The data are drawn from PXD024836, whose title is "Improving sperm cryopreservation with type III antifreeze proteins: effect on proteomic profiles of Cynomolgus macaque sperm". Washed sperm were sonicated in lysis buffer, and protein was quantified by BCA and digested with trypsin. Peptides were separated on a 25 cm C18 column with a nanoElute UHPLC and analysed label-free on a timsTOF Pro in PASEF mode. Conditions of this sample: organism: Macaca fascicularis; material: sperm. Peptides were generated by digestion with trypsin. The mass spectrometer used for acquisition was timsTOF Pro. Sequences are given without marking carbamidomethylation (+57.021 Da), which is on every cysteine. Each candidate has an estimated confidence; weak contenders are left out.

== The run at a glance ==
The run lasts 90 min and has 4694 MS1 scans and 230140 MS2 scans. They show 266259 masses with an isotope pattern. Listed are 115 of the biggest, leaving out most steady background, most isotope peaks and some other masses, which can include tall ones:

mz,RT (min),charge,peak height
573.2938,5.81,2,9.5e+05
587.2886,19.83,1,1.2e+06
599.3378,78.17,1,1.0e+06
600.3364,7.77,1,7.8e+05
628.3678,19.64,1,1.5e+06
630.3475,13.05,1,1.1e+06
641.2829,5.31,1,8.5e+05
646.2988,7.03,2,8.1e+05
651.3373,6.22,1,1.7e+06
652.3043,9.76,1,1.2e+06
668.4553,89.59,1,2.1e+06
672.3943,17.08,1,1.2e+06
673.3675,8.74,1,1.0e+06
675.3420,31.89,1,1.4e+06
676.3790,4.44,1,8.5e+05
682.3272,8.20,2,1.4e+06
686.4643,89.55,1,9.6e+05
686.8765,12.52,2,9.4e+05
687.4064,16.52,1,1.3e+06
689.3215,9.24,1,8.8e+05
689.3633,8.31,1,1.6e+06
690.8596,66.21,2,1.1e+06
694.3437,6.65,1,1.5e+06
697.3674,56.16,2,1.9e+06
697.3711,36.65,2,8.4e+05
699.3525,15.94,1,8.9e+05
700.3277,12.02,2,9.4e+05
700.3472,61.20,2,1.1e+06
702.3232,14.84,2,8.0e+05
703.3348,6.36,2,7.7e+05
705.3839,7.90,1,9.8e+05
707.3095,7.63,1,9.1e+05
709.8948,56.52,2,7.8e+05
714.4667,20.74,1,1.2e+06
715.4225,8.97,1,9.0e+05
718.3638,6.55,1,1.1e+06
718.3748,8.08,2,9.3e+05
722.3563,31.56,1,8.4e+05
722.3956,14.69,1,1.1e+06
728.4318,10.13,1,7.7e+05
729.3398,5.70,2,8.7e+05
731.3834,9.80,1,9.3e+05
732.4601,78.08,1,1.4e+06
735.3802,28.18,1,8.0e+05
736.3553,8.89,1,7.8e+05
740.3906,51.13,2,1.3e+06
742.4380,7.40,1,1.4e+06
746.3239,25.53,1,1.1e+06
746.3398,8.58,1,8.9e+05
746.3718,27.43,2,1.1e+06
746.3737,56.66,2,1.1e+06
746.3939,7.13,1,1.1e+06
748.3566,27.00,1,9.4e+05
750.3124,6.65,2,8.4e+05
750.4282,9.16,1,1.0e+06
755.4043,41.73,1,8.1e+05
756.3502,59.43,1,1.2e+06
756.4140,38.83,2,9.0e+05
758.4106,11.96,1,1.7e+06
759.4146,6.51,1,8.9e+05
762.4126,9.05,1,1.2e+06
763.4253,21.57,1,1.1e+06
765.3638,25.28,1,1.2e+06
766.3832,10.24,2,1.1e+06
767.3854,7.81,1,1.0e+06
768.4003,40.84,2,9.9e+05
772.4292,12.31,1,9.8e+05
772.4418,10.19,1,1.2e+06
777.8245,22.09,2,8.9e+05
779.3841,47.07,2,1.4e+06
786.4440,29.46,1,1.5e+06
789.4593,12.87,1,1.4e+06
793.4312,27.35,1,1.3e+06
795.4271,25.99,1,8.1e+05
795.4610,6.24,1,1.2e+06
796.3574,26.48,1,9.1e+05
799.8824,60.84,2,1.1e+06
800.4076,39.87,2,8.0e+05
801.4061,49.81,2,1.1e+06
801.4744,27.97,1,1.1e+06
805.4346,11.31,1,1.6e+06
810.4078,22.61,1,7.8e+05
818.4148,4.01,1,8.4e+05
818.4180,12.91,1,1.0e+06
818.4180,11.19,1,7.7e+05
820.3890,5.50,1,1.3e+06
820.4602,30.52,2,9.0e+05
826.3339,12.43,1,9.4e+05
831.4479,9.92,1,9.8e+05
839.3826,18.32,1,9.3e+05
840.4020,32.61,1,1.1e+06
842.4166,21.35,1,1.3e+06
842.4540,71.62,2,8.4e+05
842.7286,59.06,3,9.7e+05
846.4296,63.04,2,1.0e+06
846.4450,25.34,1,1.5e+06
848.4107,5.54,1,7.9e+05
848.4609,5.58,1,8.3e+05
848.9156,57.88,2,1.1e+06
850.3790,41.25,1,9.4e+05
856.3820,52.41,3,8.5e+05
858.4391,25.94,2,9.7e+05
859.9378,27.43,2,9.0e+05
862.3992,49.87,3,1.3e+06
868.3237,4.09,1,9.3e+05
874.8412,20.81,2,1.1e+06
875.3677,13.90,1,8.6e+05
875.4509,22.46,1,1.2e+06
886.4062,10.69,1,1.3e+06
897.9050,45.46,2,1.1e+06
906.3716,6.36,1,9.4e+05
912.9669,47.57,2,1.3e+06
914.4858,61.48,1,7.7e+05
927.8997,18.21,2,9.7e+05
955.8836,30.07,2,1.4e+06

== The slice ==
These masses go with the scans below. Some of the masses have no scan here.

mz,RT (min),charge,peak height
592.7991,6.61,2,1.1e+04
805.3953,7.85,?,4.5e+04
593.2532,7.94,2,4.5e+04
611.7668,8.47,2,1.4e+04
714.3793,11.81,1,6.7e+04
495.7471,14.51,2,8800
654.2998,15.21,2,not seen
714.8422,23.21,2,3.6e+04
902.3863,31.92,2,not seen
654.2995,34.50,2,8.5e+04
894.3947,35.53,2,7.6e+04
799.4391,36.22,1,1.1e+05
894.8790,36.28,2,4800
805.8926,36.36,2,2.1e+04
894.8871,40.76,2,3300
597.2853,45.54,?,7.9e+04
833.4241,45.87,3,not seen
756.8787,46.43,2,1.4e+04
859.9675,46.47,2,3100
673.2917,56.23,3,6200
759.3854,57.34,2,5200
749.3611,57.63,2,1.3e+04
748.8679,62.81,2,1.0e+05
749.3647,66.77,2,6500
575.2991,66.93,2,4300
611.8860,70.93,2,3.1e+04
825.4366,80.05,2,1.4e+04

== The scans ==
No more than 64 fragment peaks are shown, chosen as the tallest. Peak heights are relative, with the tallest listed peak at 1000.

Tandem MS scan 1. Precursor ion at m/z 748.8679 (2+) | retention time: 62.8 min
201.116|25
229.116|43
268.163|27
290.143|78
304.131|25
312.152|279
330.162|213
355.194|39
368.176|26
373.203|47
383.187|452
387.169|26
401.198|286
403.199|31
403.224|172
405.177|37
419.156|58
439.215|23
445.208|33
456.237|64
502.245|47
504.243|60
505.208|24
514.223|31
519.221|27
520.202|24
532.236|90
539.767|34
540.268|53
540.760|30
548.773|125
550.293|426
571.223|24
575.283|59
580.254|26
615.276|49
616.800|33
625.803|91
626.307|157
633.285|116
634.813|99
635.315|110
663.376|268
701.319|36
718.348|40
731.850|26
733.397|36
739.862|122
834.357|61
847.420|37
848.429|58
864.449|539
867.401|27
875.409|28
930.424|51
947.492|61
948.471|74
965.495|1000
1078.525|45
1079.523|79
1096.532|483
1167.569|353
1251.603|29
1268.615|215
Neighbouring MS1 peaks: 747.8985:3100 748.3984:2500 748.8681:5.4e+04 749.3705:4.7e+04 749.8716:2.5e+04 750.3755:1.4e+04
Suggested sequence: DITAMTNSLFIDR
Conf.: very high
Lower-ranked matches: none
Fragment matches: 290.143 [y2] | 403.224 [y3] | 550.293 [y4] | 663.376 [y5] | 864.449 [y7] | 965.495 [y8] | 1096.532 [y9] | 548.773 [y9(2+)] | 1167.569 [y10] | 1268.615 [y11] | 634.813 [y11(2+)] | 229.116 [b2] | 330.162 [b3] | 401.198 [b4] | 532.236 [b5] | 633.285 [b6] | 834.357 [b8] | 847.420 [y7-NH3] | 947.492 [y8-H2O] | 948.471 [y8-NH3] | 1078.525 [y9-H2O] | 539.767 [y9-H2O(2+)] | 575.283 [y10-H2O(2+)] | 1251.603 [y11-NH3] | 625.803 [y11-H2O(2+)] | 312.152 [b3-H2O] | 383.187 [b4-H2O] | 514.223 [b5-H2O] | 615.276 [b6-H2O] | 373.203 [a4] | 504.243 [a5] | 739.862 [precursor-H2O(2+)] | 304.131 [TAM internal] | 405.177 [TAMT internal] | 635.315 [y11(2+) 13C]

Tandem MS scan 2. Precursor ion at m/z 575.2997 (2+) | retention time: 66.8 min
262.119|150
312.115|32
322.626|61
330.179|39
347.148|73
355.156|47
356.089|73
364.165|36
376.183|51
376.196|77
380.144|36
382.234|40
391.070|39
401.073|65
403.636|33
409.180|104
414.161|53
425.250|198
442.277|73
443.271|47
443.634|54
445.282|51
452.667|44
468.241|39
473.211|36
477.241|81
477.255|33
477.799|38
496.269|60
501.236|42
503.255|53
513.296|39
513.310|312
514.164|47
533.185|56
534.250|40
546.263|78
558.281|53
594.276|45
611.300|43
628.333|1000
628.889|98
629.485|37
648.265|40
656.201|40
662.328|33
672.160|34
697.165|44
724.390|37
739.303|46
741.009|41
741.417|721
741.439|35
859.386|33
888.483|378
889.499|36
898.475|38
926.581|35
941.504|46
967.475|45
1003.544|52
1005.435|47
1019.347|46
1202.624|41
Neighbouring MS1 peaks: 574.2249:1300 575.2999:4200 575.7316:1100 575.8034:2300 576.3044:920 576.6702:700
Suggested sequence: FNFLDAPAVR
Conf.: very high
Lower-ranked matches: none
Fragment matches: 442.277 [y4] | 513.310 [y5] | 628.333 [y6] | 741.417 [y7] | 888.483 [y8] | 262.119 [b2] | 409.180 [b3] | 425.250 [y4-NH3] | 611.300 [y6-NH3] | 724.390 [y7-NH3] | 859.386 [b8-NH3] | 355.156 [DAPA internal] | 376.183 [FLD internal]

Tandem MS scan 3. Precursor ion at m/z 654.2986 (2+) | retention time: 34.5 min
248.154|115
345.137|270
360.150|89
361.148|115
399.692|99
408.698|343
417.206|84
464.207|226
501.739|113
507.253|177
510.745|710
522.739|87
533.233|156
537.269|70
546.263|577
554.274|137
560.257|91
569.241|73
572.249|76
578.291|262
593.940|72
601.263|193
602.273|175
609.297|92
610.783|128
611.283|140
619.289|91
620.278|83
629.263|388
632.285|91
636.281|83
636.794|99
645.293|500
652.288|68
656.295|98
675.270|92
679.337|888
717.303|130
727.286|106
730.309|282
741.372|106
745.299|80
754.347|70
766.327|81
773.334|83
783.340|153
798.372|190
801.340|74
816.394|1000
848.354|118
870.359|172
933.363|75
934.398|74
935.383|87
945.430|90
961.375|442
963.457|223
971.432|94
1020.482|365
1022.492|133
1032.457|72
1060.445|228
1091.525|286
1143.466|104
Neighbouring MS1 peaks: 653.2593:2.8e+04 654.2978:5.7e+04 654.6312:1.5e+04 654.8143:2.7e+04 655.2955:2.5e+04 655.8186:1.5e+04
Suggested sequence: SEAGFHTACVTK
Conf.: very high
Lower-ranked matches: none
Fragment matches: 248.154 [y2] | 507.253 [y4] | 578.291 [y5] | 679.337 [y6] | 816.394 [y7] | 408.698 [y7(2+)] | 963.457 [y8] | 1020.482 [y9] | 510.745 [y9(2+)] | 1091.525 [y10] | 546.263 [y10(2+)] | 610.783 [y11(2+)] | 345.137 [b4] | 629.263 [b6] | 730.309 [b7] | 801.340 [b8] | 961.375 [b9] | 1060.445 [b10] | 399.692 [y7-H2O(2+)] | 501.739 [y9-H2O(2+)] | 602.273 [y11-NH3(2+)] | 783.340 [b8-H2O] | 1143.466 [b11-H2O] | 572.249 [b11-H2O(2+)] | 601.263 [a6] | 645.293 [precursor-H2O(2+)] | 361.148 [CVT internal] | 611.283 [y11(2+) 13C]

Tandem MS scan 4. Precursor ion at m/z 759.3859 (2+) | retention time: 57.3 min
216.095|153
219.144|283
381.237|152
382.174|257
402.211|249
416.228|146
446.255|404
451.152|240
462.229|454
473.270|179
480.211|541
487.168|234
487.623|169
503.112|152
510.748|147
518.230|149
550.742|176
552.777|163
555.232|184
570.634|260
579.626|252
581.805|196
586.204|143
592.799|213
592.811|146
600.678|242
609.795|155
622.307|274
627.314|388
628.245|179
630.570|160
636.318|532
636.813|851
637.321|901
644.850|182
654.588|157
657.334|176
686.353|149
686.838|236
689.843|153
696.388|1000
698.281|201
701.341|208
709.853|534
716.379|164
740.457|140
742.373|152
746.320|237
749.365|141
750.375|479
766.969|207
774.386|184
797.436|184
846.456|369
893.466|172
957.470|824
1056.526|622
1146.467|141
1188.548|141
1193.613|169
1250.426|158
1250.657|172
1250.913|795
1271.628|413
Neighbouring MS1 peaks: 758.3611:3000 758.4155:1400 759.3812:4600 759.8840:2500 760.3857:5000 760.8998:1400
Suggested sequence: VFSQVCTHLDALK
Conf.: very high
Lower-ranked matches: none
Fragment matches: 446.255 [y4] | 696.388 [y6] | 797.436 [y7] | 957.470 [y8] | 1056.526 [y9] | 592.811 [y10(2+)] | 1271.628 [y11] | 636.318 [y11(2+)] | 709.853 [y12(2+)] | 462.229 [b4] | 480.211 [b8(2+)] | 627.314 [y11-H2O(2+)] | 701.341 [y12-NH3(2+)] | 219.144 [a2] | 750.375 [precursor-H2O(2+)]

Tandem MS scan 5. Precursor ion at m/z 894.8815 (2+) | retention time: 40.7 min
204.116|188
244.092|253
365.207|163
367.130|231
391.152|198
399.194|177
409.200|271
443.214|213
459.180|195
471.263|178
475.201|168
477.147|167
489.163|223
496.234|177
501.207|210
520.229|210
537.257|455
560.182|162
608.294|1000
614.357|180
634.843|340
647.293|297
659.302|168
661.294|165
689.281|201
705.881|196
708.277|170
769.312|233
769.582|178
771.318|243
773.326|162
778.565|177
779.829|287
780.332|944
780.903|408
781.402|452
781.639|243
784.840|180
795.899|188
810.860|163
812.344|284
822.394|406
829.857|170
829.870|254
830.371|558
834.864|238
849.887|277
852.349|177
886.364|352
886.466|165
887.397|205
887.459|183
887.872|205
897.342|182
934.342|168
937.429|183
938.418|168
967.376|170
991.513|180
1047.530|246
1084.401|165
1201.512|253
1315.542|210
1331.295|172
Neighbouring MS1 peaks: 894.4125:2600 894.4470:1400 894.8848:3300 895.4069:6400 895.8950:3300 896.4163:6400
Suggested sequence: MVNQN(deam)TYDDVAQDFK
Conf.: low
Lower-ranked matches: MVN(deam)QNTYDDVAQDFK (low); MVNQ(deam)NTYDDVAQDFK (very low)
Same sequence; the site is what is uncertain.
Fragment matches for the first candidate: 409.200 [y3] | 537.257 [y4] | 608.294 [y5] | 822.394 [y7] | 937.429 [y8] | 1201.512 [y10] | 779.829 [y13(2+)] | 689.281 [b6] | 852.349 [b7] | 967.376 [b8] | 520.229 [y4-NH3] | 771.318 [y13-NH3(2+)] | 661.294 [a6] | 886.364 [precursor-NH3(2+)] | 459.180 [NQN(deam)T internal]

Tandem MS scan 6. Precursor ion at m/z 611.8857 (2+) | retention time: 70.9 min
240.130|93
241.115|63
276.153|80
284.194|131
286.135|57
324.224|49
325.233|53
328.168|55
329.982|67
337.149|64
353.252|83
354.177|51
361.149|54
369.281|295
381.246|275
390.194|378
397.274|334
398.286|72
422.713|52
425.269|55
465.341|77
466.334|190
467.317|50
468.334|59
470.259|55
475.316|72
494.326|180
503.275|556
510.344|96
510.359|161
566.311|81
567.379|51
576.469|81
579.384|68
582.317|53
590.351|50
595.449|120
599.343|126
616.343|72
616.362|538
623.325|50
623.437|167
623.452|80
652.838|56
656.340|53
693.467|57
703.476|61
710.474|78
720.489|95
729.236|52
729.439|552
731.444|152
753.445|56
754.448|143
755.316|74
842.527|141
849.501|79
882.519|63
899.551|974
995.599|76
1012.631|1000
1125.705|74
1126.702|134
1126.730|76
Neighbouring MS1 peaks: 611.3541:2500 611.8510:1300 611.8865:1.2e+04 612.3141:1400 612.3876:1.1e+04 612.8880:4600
Suggested sequence: PLLGLILLNEK
Conf.: very high
Lower-ranked matches: none
Fragment matches: 276.153 [y2] | 390.194 [y3] | 503.275 [y4] | 616.362 [y5] | 729.439 [y6] | 842.527 [y7] | 899.551 [y8] | 1012.631 [y9] | 1125.705 [y10] | 324.224 [b3] | 381.246 [b4] | 494.326 [b5] | 720.489 [b7] | 599.343 [y5-NH3] | 882.519 [y8-NH3] | 995.599 [y9-NH3] | 353.252 [a4] | 466.334 [a5] | 284.194 [LLG internal] | 397.274 [LLGL internal] | 470.259 [LLNE internal]

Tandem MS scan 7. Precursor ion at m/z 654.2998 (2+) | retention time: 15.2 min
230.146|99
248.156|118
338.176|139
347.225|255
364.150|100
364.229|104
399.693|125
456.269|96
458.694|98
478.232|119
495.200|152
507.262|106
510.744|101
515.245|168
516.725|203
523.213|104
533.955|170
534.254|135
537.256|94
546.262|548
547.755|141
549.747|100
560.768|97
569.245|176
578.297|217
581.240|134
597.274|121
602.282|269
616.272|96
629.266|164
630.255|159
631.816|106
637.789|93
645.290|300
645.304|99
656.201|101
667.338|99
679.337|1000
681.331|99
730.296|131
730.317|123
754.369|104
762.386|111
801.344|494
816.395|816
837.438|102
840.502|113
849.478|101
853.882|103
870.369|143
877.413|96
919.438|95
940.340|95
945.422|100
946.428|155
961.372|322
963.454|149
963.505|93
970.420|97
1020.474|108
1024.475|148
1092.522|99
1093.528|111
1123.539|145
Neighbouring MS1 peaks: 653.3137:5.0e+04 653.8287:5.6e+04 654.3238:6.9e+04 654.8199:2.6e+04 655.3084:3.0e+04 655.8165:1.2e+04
The same precursor as scan 3, but 19 min earlier. The peaks in common include that scan's y4, y5, y6, y7, y8, y9, y9(2+) and y10(2+).
Suggested sequence: SEAGFHTACVTK
Conf.: very high
Lower-ranked matches: none
Fragment matches: 248.156 [y2] | 347.225 [y3] | 507.262 [y4] | 578.297 [y5] | 679.337 [y6] | 816.395 [y7] | 963.454 [y8] | 1020.474 [y9] | 510.744 [y9(2+)] | 546.262 [y10(2+)] | 629.266 [b6] | 730.317 [b7] | 801.344 [b8] | 961.372 [b9] | 581.240 [b11(2+)] | 230.146 [y2-H2O] | 399.693 [y7-H2O(2+)] | 946.428 [y8-NH3] | 537.256 [y10-H2O(2+)] | 602.282 [y11-NH3(2+)] | 645.304 [precursor-H2O(2+)]

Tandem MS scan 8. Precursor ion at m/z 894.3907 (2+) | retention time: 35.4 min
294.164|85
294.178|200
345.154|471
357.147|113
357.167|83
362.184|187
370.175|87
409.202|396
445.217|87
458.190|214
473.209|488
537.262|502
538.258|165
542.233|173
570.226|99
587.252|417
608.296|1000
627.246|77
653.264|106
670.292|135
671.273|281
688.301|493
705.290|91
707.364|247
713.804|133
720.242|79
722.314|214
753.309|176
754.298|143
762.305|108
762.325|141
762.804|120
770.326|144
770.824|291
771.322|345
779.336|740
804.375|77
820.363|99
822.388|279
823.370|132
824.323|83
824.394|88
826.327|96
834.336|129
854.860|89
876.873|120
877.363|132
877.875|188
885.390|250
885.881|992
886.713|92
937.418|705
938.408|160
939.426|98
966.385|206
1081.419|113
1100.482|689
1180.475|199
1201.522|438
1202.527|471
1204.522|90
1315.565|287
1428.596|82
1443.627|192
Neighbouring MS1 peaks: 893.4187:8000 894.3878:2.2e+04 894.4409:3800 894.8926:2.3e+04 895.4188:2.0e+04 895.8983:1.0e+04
Suggested sequence: MVNQNTYDDVAQDFK
Conf.: very high
Lower-ranked matches: none
Fragment matches: 294.178 [y2] | 409.202 [y3] | 537.262 [y4] | 608.296 [y5] | 707.364 [y6] | 822.388 [y7] | 937.418 [y8] | 1100.482 [y9] | 1201.522 [y10] | 1315.565 [y11] | 1443.627 [y12] | 722.314 [y12(2+)] | 779.336 [y13(2+)] | 345.154 [b3] | 473.209 [b4] | 587.252 [b5] | 688.301 [b6] | 966.385 [b8] | 1081.419 [b9] | 1180.475 [b10] | 804.375 [y7-H2O] | 542.233 [y9-NH3(2+)] | 713.804 [y12-NH3(2+)] | 770.326 [y13-H2O(2+)] | 770.824 [y13-NH3(2+)] | 820.363 [y14-NH3(2+)] | 570.226 [b5-NH3] | 670.292 [b6-H2O] | 671.273 [b6-NH3] | 834.336 [b7-NH3] | 445.217 [a4] | 885.390 [precursor-H2O(2+)] | 885.881 [precursor-NH3(2+)] | 357.147 [NQN internal] | 458.190 [NQNT internal] | 771.322 [y13-NH3(2+) 13C] | 1202.527 [y10 13C]

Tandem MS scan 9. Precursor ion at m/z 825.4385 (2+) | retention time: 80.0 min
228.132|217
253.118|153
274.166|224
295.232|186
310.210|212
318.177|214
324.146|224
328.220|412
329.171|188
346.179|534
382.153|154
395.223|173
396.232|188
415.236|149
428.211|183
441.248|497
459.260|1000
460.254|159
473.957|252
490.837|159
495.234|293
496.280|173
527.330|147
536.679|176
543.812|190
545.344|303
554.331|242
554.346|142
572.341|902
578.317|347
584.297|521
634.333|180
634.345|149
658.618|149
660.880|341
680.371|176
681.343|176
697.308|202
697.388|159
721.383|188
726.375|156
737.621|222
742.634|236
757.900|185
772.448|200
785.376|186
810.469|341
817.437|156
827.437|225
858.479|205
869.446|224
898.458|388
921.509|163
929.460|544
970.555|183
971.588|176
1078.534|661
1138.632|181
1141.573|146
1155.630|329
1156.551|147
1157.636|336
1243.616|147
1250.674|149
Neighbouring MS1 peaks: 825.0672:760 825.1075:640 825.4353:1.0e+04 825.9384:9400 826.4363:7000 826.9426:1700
Suggested sequence: IITMLPTSINAIEAY
Conf.: high
Lower-ranked matches: none
Fragment matches: 253.118 [y2] | 382.153 [y3] | 495.234 [y4] | 1078.534 [y10] | 328.220 [b3] | 459.260 [b4] | 572.341 [b5] | 970.555 [b9] | 1155.630 [b11] | 310.210 [b3-H2O] | 441.248 [b4-H2O] | 554.331 [b5-H2O] | 346.179 [ITM internal] | 428.211 [NAIE internal] | 584.297 [PTSINA internal]

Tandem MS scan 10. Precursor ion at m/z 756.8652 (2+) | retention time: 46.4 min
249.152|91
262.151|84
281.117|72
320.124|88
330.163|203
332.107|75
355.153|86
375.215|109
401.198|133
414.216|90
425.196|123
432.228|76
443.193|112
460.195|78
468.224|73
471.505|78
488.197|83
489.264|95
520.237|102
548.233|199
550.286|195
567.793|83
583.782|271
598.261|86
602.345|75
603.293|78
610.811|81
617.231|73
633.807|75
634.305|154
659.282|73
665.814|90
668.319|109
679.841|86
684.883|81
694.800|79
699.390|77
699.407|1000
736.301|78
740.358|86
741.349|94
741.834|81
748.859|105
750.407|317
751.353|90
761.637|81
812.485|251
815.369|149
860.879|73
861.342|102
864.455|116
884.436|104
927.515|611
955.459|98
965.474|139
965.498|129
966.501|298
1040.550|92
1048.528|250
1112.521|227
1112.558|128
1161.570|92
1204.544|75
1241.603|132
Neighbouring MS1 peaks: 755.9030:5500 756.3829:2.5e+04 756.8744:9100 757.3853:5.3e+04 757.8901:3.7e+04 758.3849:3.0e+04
Relative to scan 1, this peptide measures about 15.99 Da heavier. Recurring here: scan 1's b3, b4, y4, y7 and y8. Moved by the same mass: that scan's b5 to 548.233, y9 to 1112.521.
Suggested sequence: DITAM(ox)TNSLFIDR
Conf.: high
Lower-ranked matches: none
Fragment matches: 550.286 [y4] | 750.407 [y6] | 864.455 [y7] | 965.498 [y8] | 1112.521 [y9] | 330.163 [b3] | 401.198 [b4] | 548.233 [b5] | 1048.528 [y9-CH4SO] | 583.782 [y10-NH3(2+)] | 633.807 [y11-H2O(2+)] | 634.305 [y11-NH3(2+)] | 520.237 [a5]

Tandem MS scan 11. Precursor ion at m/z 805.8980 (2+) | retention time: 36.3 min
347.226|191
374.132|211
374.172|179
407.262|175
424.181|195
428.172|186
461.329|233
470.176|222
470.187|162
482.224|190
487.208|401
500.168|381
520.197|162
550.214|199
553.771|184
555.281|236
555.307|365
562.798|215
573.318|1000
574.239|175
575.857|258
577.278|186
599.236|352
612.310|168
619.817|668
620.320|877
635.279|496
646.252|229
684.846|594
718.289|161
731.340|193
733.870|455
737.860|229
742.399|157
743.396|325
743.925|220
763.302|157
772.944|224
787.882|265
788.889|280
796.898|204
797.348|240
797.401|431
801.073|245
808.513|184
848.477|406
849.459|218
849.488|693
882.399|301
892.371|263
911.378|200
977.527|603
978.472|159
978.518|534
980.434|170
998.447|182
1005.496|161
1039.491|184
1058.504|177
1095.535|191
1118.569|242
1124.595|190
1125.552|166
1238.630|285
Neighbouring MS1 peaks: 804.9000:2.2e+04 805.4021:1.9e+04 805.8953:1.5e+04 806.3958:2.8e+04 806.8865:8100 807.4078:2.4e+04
Suggested sequence: GSVENFEFKPELSK
Conf.: very high
Lower-ranked matches: none
Fragment matches: 347.226 [y3] | 573.318 [y5] | 848.477 [y7] | 977.527 [y8] | 1124.595 [y9] | 562.798 [y9(2+)] | 1238.630 [y10] | 619.817 [y10(2+)] | 733.870 [y12(2+)] | 487.208 [b5] | 555.307 [y5-H2O] | 470.187 [b5-NH3] | 892.371 [b8-H2O] | 796.898 [precursor-H2O(2+)] | 424.181 [FEF internal] | 520.197 [ENFE internal] | 620.320 [y10(2+) 13C]

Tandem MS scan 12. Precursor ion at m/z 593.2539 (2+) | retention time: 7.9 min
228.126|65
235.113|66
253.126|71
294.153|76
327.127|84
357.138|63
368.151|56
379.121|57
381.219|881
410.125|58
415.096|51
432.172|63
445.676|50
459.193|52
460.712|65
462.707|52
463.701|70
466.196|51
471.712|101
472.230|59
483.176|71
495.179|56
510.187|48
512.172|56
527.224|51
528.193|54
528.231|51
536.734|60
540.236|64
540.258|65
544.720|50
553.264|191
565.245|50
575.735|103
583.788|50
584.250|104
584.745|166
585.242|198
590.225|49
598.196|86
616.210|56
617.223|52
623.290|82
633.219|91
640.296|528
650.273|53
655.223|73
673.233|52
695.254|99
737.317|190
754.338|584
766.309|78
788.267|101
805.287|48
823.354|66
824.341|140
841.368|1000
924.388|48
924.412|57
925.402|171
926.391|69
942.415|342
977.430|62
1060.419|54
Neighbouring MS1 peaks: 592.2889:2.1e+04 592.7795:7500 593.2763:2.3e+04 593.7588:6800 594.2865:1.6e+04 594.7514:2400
Suggested sequence: GGETSNSGDPHK
Conf.: very high
Lower-ranked matches: none
Fragment matches: 381.219 [y3] | 553.264 [y5] | 640.296 [y6] | 754.338 [y7] | 841.368 [y8] | 942.415 [y9] | 471.712 [y9(2+)] | 805.287 [b9] | 737.317 [y7-NH3] | 823.354 [y8-H2O] | 824.341 [y8-NH3] | 924.412 [y9-H2O] | 462.707 [y9-H2O(2+)] | 527.224 [y10-H2O(2+)] | 327.127 [b4-H2O] | 528.193 [b6-H2O] | 616.210 [b7-NH3] | 673.233 [b8-NH3] | 584.250 [precursor-H2O(2+)] | 584.745 [precursor-NH3(2+)] | 235.113 [PH internal] | 357.138 [SGDP internal] | 585.242 [precursor-NH3(2+) 13C]

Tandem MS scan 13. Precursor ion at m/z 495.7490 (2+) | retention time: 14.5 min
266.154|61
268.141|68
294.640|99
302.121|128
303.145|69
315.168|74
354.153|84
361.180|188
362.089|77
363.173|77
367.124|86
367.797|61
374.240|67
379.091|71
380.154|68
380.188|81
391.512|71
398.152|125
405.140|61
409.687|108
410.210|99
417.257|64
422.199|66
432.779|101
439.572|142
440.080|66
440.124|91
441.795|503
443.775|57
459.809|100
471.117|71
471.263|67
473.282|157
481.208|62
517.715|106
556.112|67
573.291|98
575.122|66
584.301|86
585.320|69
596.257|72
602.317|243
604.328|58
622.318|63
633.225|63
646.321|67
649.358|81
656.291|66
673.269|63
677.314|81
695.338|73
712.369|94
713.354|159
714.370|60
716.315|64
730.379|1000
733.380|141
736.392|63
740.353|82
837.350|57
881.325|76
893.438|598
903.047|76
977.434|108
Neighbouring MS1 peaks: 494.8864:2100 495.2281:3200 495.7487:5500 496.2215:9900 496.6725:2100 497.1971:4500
Suggested sequence: PYQEAVQR
Conf.: very high
Lower-ranked matches: none
Fragment matches: 473.282 [y4] | 602.317 [y5] | 730.379 [y6] | 893.438 [y7] | 712.369 [y6-H2O] | 713.354 [y6-NH3] | 361.180 [a3]

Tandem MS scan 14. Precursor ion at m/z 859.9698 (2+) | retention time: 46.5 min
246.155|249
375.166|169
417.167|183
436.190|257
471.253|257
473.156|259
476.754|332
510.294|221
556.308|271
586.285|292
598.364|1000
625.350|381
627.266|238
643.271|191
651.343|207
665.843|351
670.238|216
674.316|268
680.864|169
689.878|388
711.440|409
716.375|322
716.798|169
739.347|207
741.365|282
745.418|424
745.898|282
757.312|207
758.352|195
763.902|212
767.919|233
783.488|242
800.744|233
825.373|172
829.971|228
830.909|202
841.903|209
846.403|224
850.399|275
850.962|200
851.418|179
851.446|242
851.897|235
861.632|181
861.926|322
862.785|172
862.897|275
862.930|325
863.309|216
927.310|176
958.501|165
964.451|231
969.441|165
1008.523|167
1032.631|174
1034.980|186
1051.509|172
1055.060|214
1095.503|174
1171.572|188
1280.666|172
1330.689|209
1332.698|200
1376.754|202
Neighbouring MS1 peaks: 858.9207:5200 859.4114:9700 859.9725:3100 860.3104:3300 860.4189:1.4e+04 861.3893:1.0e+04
Suggested sequence: TQLQTDHLAIPVINR
Conf.: low
Lower-ranked matches: none
Fragment matches: 598.364 [y5] | 711.440 [y6] | 1032.631 [y9] | 1376.754 [y12] | 745.418 [y13(2+)] | 471.253 [b4] | 1008.523 [b9] | 763.902 [b14-H2O(2+)] | 850.962 [precursor-H2O(2+)] | 851.446 [precursor-NH3(2+)]

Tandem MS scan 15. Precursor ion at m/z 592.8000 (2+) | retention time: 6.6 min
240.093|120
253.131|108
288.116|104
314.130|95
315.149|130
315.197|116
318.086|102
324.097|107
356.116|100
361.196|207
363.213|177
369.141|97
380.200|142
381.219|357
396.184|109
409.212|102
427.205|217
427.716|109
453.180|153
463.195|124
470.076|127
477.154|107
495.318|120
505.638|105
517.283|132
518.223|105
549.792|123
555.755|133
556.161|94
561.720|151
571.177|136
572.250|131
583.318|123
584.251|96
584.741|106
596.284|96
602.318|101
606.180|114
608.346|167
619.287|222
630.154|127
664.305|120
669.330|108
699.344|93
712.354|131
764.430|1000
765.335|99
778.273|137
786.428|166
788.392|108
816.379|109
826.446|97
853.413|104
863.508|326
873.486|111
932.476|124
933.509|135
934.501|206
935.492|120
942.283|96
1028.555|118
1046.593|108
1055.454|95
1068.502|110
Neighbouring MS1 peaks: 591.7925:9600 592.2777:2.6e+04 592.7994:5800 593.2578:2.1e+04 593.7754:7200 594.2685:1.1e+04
Suggested sequence: SSM(ox)VGVNLPHK
Conf.: low
Lower-ranked matches: none
Fragment matches: 381.219 [y3] | 608.346 [y5] | 764.430 [y7] | 863.508 [y8] | 363.213 [y3-H2O]

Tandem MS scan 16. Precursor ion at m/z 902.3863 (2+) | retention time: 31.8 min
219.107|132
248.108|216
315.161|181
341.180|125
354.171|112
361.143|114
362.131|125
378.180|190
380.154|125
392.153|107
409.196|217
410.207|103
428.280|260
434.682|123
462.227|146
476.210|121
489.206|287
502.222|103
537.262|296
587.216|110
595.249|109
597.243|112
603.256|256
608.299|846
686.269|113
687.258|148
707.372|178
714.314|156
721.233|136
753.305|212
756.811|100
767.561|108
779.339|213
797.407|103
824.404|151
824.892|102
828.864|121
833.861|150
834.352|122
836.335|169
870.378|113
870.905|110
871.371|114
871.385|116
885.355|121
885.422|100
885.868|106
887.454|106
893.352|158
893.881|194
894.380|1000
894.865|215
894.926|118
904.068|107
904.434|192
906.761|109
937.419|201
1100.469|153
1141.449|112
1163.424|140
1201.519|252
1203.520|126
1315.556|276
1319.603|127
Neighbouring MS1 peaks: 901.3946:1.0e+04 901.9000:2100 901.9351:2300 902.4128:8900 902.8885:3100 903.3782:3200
Compared with scan 8, this peptide measures about 15.99 Da heavier. The peaks in common include scan 8's y4, y5, y6, y8, y9, y10, y11 and y13(2+). Shifted by that mass: that scan's b4 to 489.206, b5 to 603.256.
Suggested sequence: M(ox)VNQNTYDDVAQDFK
Conf.: very high
Lower-ranked matches: none
Fragment matches: 537.262 [y4] | 608.299 [y5] | 707.372 [y6] | 937.419 [y8] | 1100.469 [y9] | 1201.519 [y10] | 1315.556 [y11] | 779.339 [y13(2+)] | 828.864 [y14(2+)] | 489.206 [b4] | 603.256 [b5] | 687.258 [b6-NH3] | 1203.520 [b11-CH4SO] | 893.881 [precursor-NH3(2+)]

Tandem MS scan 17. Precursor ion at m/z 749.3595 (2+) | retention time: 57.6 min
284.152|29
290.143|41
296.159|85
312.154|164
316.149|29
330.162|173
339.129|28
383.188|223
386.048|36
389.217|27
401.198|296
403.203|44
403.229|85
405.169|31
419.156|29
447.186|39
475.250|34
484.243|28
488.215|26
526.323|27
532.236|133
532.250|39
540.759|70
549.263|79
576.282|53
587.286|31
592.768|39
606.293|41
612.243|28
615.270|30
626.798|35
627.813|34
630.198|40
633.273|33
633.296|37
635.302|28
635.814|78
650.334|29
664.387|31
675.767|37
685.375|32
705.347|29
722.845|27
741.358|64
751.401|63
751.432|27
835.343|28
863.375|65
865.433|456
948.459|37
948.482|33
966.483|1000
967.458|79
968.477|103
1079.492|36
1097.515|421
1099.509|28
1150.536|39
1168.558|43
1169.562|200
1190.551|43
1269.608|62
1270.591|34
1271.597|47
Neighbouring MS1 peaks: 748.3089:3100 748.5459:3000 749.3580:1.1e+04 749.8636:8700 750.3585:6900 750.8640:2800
Compared with scan 1, the neutral mass is about 0.98 Da heavier. Shared peaks include that scan's b3, b4, b6, y2 and y3. Shifted by that mass, divided by the ion's charge: that scan's b8 to 835.343, y7 to 865.433, y8 to 966.483, y9 to 1097.515, y9(2+) to 549.263.
Suggested sequence: DITAMTN(deam)SLFIDR
Conf.: moderate
Lower-ranked matches: none
Fragment matches: 290.143 [y2] | 403.229 [y3] | 865.433 [y7] | 966.483 [y8] | 1097.515 [y9] | 549.263 [y9(2+)] | 1168.558 [y10] | 1269.608 [y11] | 635.302 [y11(2+)] | 330.162 [b3] | 401.198 [b4] | 532.250 [b5] | 633.296 [b6] | 835.343 [b8] | 948.482 [y8-H2O] | 1079.492 [y9-H2O] | 540.759 [y9-NH3(2+)] | 1150.536 [y10-H2O] | 576.282 [y10-NH3(2+)] | 626.798 [y11-NH3(2+)] | 312.154 [b3-H2O] | 383.188 [b4-H2O] | 615.270 [b6-H2O] | 1190.551 [b11-H2O] | 316.149 [N(deam)SL internal] | 419.156 [AMTN(deam) internal]

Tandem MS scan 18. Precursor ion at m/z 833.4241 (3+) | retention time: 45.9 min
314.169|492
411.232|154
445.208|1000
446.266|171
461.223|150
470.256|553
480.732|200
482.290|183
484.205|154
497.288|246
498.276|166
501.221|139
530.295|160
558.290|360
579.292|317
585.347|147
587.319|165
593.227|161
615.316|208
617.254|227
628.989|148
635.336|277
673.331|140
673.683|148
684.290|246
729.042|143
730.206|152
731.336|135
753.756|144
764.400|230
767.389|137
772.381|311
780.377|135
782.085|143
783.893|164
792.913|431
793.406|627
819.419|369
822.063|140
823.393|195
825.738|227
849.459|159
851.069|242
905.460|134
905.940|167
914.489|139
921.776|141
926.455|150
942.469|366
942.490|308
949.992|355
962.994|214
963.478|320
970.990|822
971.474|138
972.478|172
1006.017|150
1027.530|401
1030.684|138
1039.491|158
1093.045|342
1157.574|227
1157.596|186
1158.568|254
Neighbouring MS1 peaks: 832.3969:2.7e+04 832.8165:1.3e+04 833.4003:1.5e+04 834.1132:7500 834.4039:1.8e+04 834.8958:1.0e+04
Suggested sequence: AIEMLGGELGSK(carb)IPVHPNDHVNK
Conf.: high
Lower-ranked matches: none
Fragment matches: 497.288 [y4] | 823.393 [y7] | 480.732 [y8(2+)] | 635.336 [y11(2+)] | 764.400 [y13(2+)] | 792.913 [y14(2+)] | 849.459 [y15(2+)] | 942.490 [y17(2+)] | 970.990 [y18(2+)] | 1027.530 [y19(2+)] | 1093.045 [y20(2+)] | 729.042 [y20(3+)] | 1157.574 [y21(2+)] | 314.169 [b3] | 445.208 [b4] | 558.290 [b5] | 615.316 [b6] | 971.474 [b10] | 783.893 [y14-H2O(2+)] | 905.460 [y16-NH3(2+)] | 530.295 [a5] | 587.319 [a6]

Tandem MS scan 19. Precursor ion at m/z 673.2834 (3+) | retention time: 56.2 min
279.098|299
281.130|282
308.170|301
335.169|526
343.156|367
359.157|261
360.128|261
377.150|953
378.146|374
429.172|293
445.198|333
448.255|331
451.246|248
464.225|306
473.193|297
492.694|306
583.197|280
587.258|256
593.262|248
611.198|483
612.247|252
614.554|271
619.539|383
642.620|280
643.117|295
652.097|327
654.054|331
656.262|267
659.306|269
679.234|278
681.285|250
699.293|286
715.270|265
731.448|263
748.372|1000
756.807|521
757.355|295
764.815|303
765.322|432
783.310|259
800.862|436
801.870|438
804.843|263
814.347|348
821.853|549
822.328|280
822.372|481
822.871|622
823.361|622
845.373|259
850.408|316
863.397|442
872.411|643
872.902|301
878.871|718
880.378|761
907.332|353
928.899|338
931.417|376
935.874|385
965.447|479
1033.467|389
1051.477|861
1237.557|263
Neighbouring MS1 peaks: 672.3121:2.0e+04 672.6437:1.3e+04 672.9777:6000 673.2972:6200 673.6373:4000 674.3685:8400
Suggested sequence: FNDIMCWSTDYHLGMK
Conf.: very high
Lower-ranked matches: none
Fragment matches: 335.169 [y3] | 448.255 [y4] | 748.372 [y6] | 863.397 [y7] | 1051.477 [y9] | 1237.557 [y10] | 699.293 [y11(2+)] | 764.815 [y12(2+)] | 878.871 [y14(2+)] | 1033.467 [y9-H2O] | 473.193 [b4-NH3] | 308.170 [HLG internal] | 343.156 [NDI internal] | 765.322 [y12(2+) 13C]

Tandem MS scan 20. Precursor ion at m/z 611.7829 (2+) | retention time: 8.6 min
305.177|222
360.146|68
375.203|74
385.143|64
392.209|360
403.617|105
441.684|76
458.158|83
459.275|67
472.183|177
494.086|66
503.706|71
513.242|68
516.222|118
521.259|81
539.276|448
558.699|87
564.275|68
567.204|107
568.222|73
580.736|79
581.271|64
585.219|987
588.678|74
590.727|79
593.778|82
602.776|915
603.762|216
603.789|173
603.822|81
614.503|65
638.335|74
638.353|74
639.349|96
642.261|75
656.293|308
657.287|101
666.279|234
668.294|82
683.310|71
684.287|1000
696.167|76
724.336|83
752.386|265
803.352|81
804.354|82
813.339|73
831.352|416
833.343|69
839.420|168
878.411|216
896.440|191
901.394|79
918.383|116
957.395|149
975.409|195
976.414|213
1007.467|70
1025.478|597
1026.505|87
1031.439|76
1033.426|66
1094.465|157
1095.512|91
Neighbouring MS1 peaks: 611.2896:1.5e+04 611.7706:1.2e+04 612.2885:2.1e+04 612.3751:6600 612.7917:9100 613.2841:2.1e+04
Suggested sequence: QS(-h2o)EGSNVFSGTK
Conf.: high
Lower-ranked matches: none
Fragment matches: 305.177 [y3] | 392.209 [y4] | 539.276 [y5] | 752.386 [y7] | 839.420 [y8] | 896.440 [y9] | 1025.478 [y10] | 513.242 [y10(2+)] | 585.219 [b6] | 684.287 [b7] | 831.352 [b8] | 918.383 [b9] | 975.409 [b10] | 521.259 [y5-H2O] | 1007.467 [y10-H2O] | 567.204 [b6-H2O] | 666.279 [b7-H2O] | 813.339 [b8-H2O] | 957.395 [b10-H2O] | 656.293 [a7] | 602.776 [precursor-H2O(2+)] | 976.414 [b10 13C]

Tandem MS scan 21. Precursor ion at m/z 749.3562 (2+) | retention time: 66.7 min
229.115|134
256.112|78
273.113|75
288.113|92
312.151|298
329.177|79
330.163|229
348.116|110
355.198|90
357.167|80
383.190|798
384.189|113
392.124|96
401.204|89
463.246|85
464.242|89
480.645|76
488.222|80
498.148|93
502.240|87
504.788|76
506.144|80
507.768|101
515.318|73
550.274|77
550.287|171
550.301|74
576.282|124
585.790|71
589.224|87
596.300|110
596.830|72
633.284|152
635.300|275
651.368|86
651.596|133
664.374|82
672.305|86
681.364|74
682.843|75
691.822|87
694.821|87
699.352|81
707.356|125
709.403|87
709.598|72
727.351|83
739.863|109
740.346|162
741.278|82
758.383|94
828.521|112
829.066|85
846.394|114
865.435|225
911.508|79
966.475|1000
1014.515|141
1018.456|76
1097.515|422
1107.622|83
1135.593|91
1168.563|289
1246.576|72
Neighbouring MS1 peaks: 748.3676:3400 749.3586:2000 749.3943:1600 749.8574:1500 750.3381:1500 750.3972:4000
Against scan 1, this peptide measures about 0.98 Da heavier. Recurring here: scan 1's b2, b3, b4, b6 and y4. Moved by the same mass, divided by the ion's charge: that scan's y7 to 865.435, y8 to 966.475, y9 to 1097.515, y10 to 1168.563, y11(2+) to 635.300.
Suggested sequence: DITAMTN(deam)SLFIDR
Conf.: high
Lower-ranked matches: none
Fragment matches: 550.301 [y4] | 865.435 [y7] | 966.475 [y8] | 1097.515 [y9] | 1168.563 [y10] | 635.300 [y11(2+)] | 229.115 [b2] | 330.163 [b3] | 401.204 [b4] | 633.284 [b6] | 273.113 [y2-NH3] | 576.282 [y10-NH3(2+)] | 682.843 [y12-H2O(2+)] | 312.151 [b3-H2O] | 383.190 [b4-H2O] | 740.346 [precursor-H2O(2+)] | 348.116 [MTN(deam) internal]

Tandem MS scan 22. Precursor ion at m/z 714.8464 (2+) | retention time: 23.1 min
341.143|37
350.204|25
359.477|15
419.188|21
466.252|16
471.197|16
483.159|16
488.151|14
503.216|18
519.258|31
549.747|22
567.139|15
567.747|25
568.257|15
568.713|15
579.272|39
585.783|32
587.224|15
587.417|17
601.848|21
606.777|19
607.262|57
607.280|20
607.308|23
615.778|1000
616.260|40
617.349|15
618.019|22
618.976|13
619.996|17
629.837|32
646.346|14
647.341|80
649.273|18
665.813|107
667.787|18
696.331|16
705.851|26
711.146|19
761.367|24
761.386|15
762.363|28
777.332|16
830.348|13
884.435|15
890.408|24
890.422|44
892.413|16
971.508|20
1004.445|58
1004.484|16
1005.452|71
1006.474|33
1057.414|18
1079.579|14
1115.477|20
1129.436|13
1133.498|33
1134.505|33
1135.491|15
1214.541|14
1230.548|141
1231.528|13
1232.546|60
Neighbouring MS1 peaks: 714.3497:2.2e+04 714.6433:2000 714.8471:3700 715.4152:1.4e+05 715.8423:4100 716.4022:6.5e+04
Suggested sequence: VVPENEDKVEDR
Conf.: very high
Lower-ranked matches: none
Fragment matches: 419.188 [y3] | 646.346 [y5] | 761.386 [y6] | 890.422 [y7] | 1004.445 [y8] | 1133.498 [y9] | 1230.548 [y10] | 615.778 [y10(2+)] | 1115.477 [y9-H2O] | 606.777 [y10-H2O(2+)] | 607.262 [y10-NH3(2+)] | 705.851 [precursor-H2O(2+)] | 341.143 [PEN internal] | 607.280 [y10-H2O(2+) 13C] | 1005.452 [y8 13C] | 1134.505 [y9 13C]

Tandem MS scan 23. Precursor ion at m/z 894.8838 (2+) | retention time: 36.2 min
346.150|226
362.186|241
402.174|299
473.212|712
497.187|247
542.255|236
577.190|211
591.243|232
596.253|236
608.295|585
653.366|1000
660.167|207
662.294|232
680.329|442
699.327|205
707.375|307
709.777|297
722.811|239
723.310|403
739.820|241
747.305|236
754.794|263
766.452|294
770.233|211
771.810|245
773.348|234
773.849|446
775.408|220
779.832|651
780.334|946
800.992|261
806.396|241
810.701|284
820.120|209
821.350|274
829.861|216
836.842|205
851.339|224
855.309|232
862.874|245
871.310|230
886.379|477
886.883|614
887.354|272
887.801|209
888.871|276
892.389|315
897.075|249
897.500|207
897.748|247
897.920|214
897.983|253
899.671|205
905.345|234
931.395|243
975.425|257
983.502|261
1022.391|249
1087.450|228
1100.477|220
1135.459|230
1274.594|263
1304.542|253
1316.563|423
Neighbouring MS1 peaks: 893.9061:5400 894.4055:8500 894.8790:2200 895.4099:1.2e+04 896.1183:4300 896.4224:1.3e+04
Relative to scan 8, this peptide measures about 0.99 Da heavier. The peaks in common include scan 8's b4, y5, y6 and y9. Moved by the same mass, divided by the ion's charge: scan 8's y11 to 1316.563, y12(2+) to 722.811, y13(2+) to 779.832.
Suggested sequence: MVNQN(deam)TYDDVAQDFK
Conf.: moderate
Lower-ranked matches: none
Fragment matches: 608.295 [y5] | 707.375 [y6] | 1100.477 [y9] | 1316.563 [y11] | 722.811 [y12(2+)] | 779.832 [y13(2+)] | 473.212 [b4] | 886.379 [precursor-NH3(2+)] | 723.310 [y12(2+) 13C] | 780.334 [y13(2+) 13C] | 886.883 [precursor-NH3(2+) 13C]

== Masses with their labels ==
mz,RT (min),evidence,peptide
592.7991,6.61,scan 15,SSM(ox)VGVNLPHK (uncertain)
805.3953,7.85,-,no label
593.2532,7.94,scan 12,GGETSNSGDPHK
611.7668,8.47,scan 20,QS(-h2o)EGSNVFSGTK
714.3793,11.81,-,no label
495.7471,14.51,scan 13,PYQEAVQR
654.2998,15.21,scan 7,SEAGFHTACVTK
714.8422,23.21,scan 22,VVPENEDKVEDR
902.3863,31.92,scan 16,M(ox)VNQNTYDDVAQDFK
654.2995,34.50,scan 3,SEAGFHTACVTK
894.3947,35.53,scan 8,MVNQNTYDDVAQDFK
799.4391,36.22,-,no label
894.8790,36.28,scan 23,MVNQN(deam)TYDDVAQDFK (uncertain)
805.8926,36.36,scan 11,GSVENFEFKPELSK
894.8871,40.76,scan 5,MVNQN(deam)TYDDVAQDFK (site uncertain)
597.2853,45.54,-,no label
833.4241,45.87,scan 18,AIEMLGGELGSK(carb)IPVHPNDHVNK
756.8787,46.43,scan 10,DITAM(ox)TNSLFIDR
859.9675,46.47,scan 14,TQLQTDHLAIPVINR (only a guess)
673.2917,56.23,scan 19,FNDIMCWSTDYHLGMK
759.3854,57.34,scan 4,VFSQVCTHLDALK
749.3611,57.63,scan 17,DITAMTN(deam)SLFIDR (uncertain)
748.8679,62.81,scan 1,DITAMTNSLFIDR
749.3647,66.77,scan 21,DITAMTN(deam)SLFIDR
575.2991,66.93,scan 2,FNFLDAPAVR
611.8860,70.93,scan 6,PLLGLILLNEK
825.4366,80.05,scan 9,IITMLPTSINAIEAY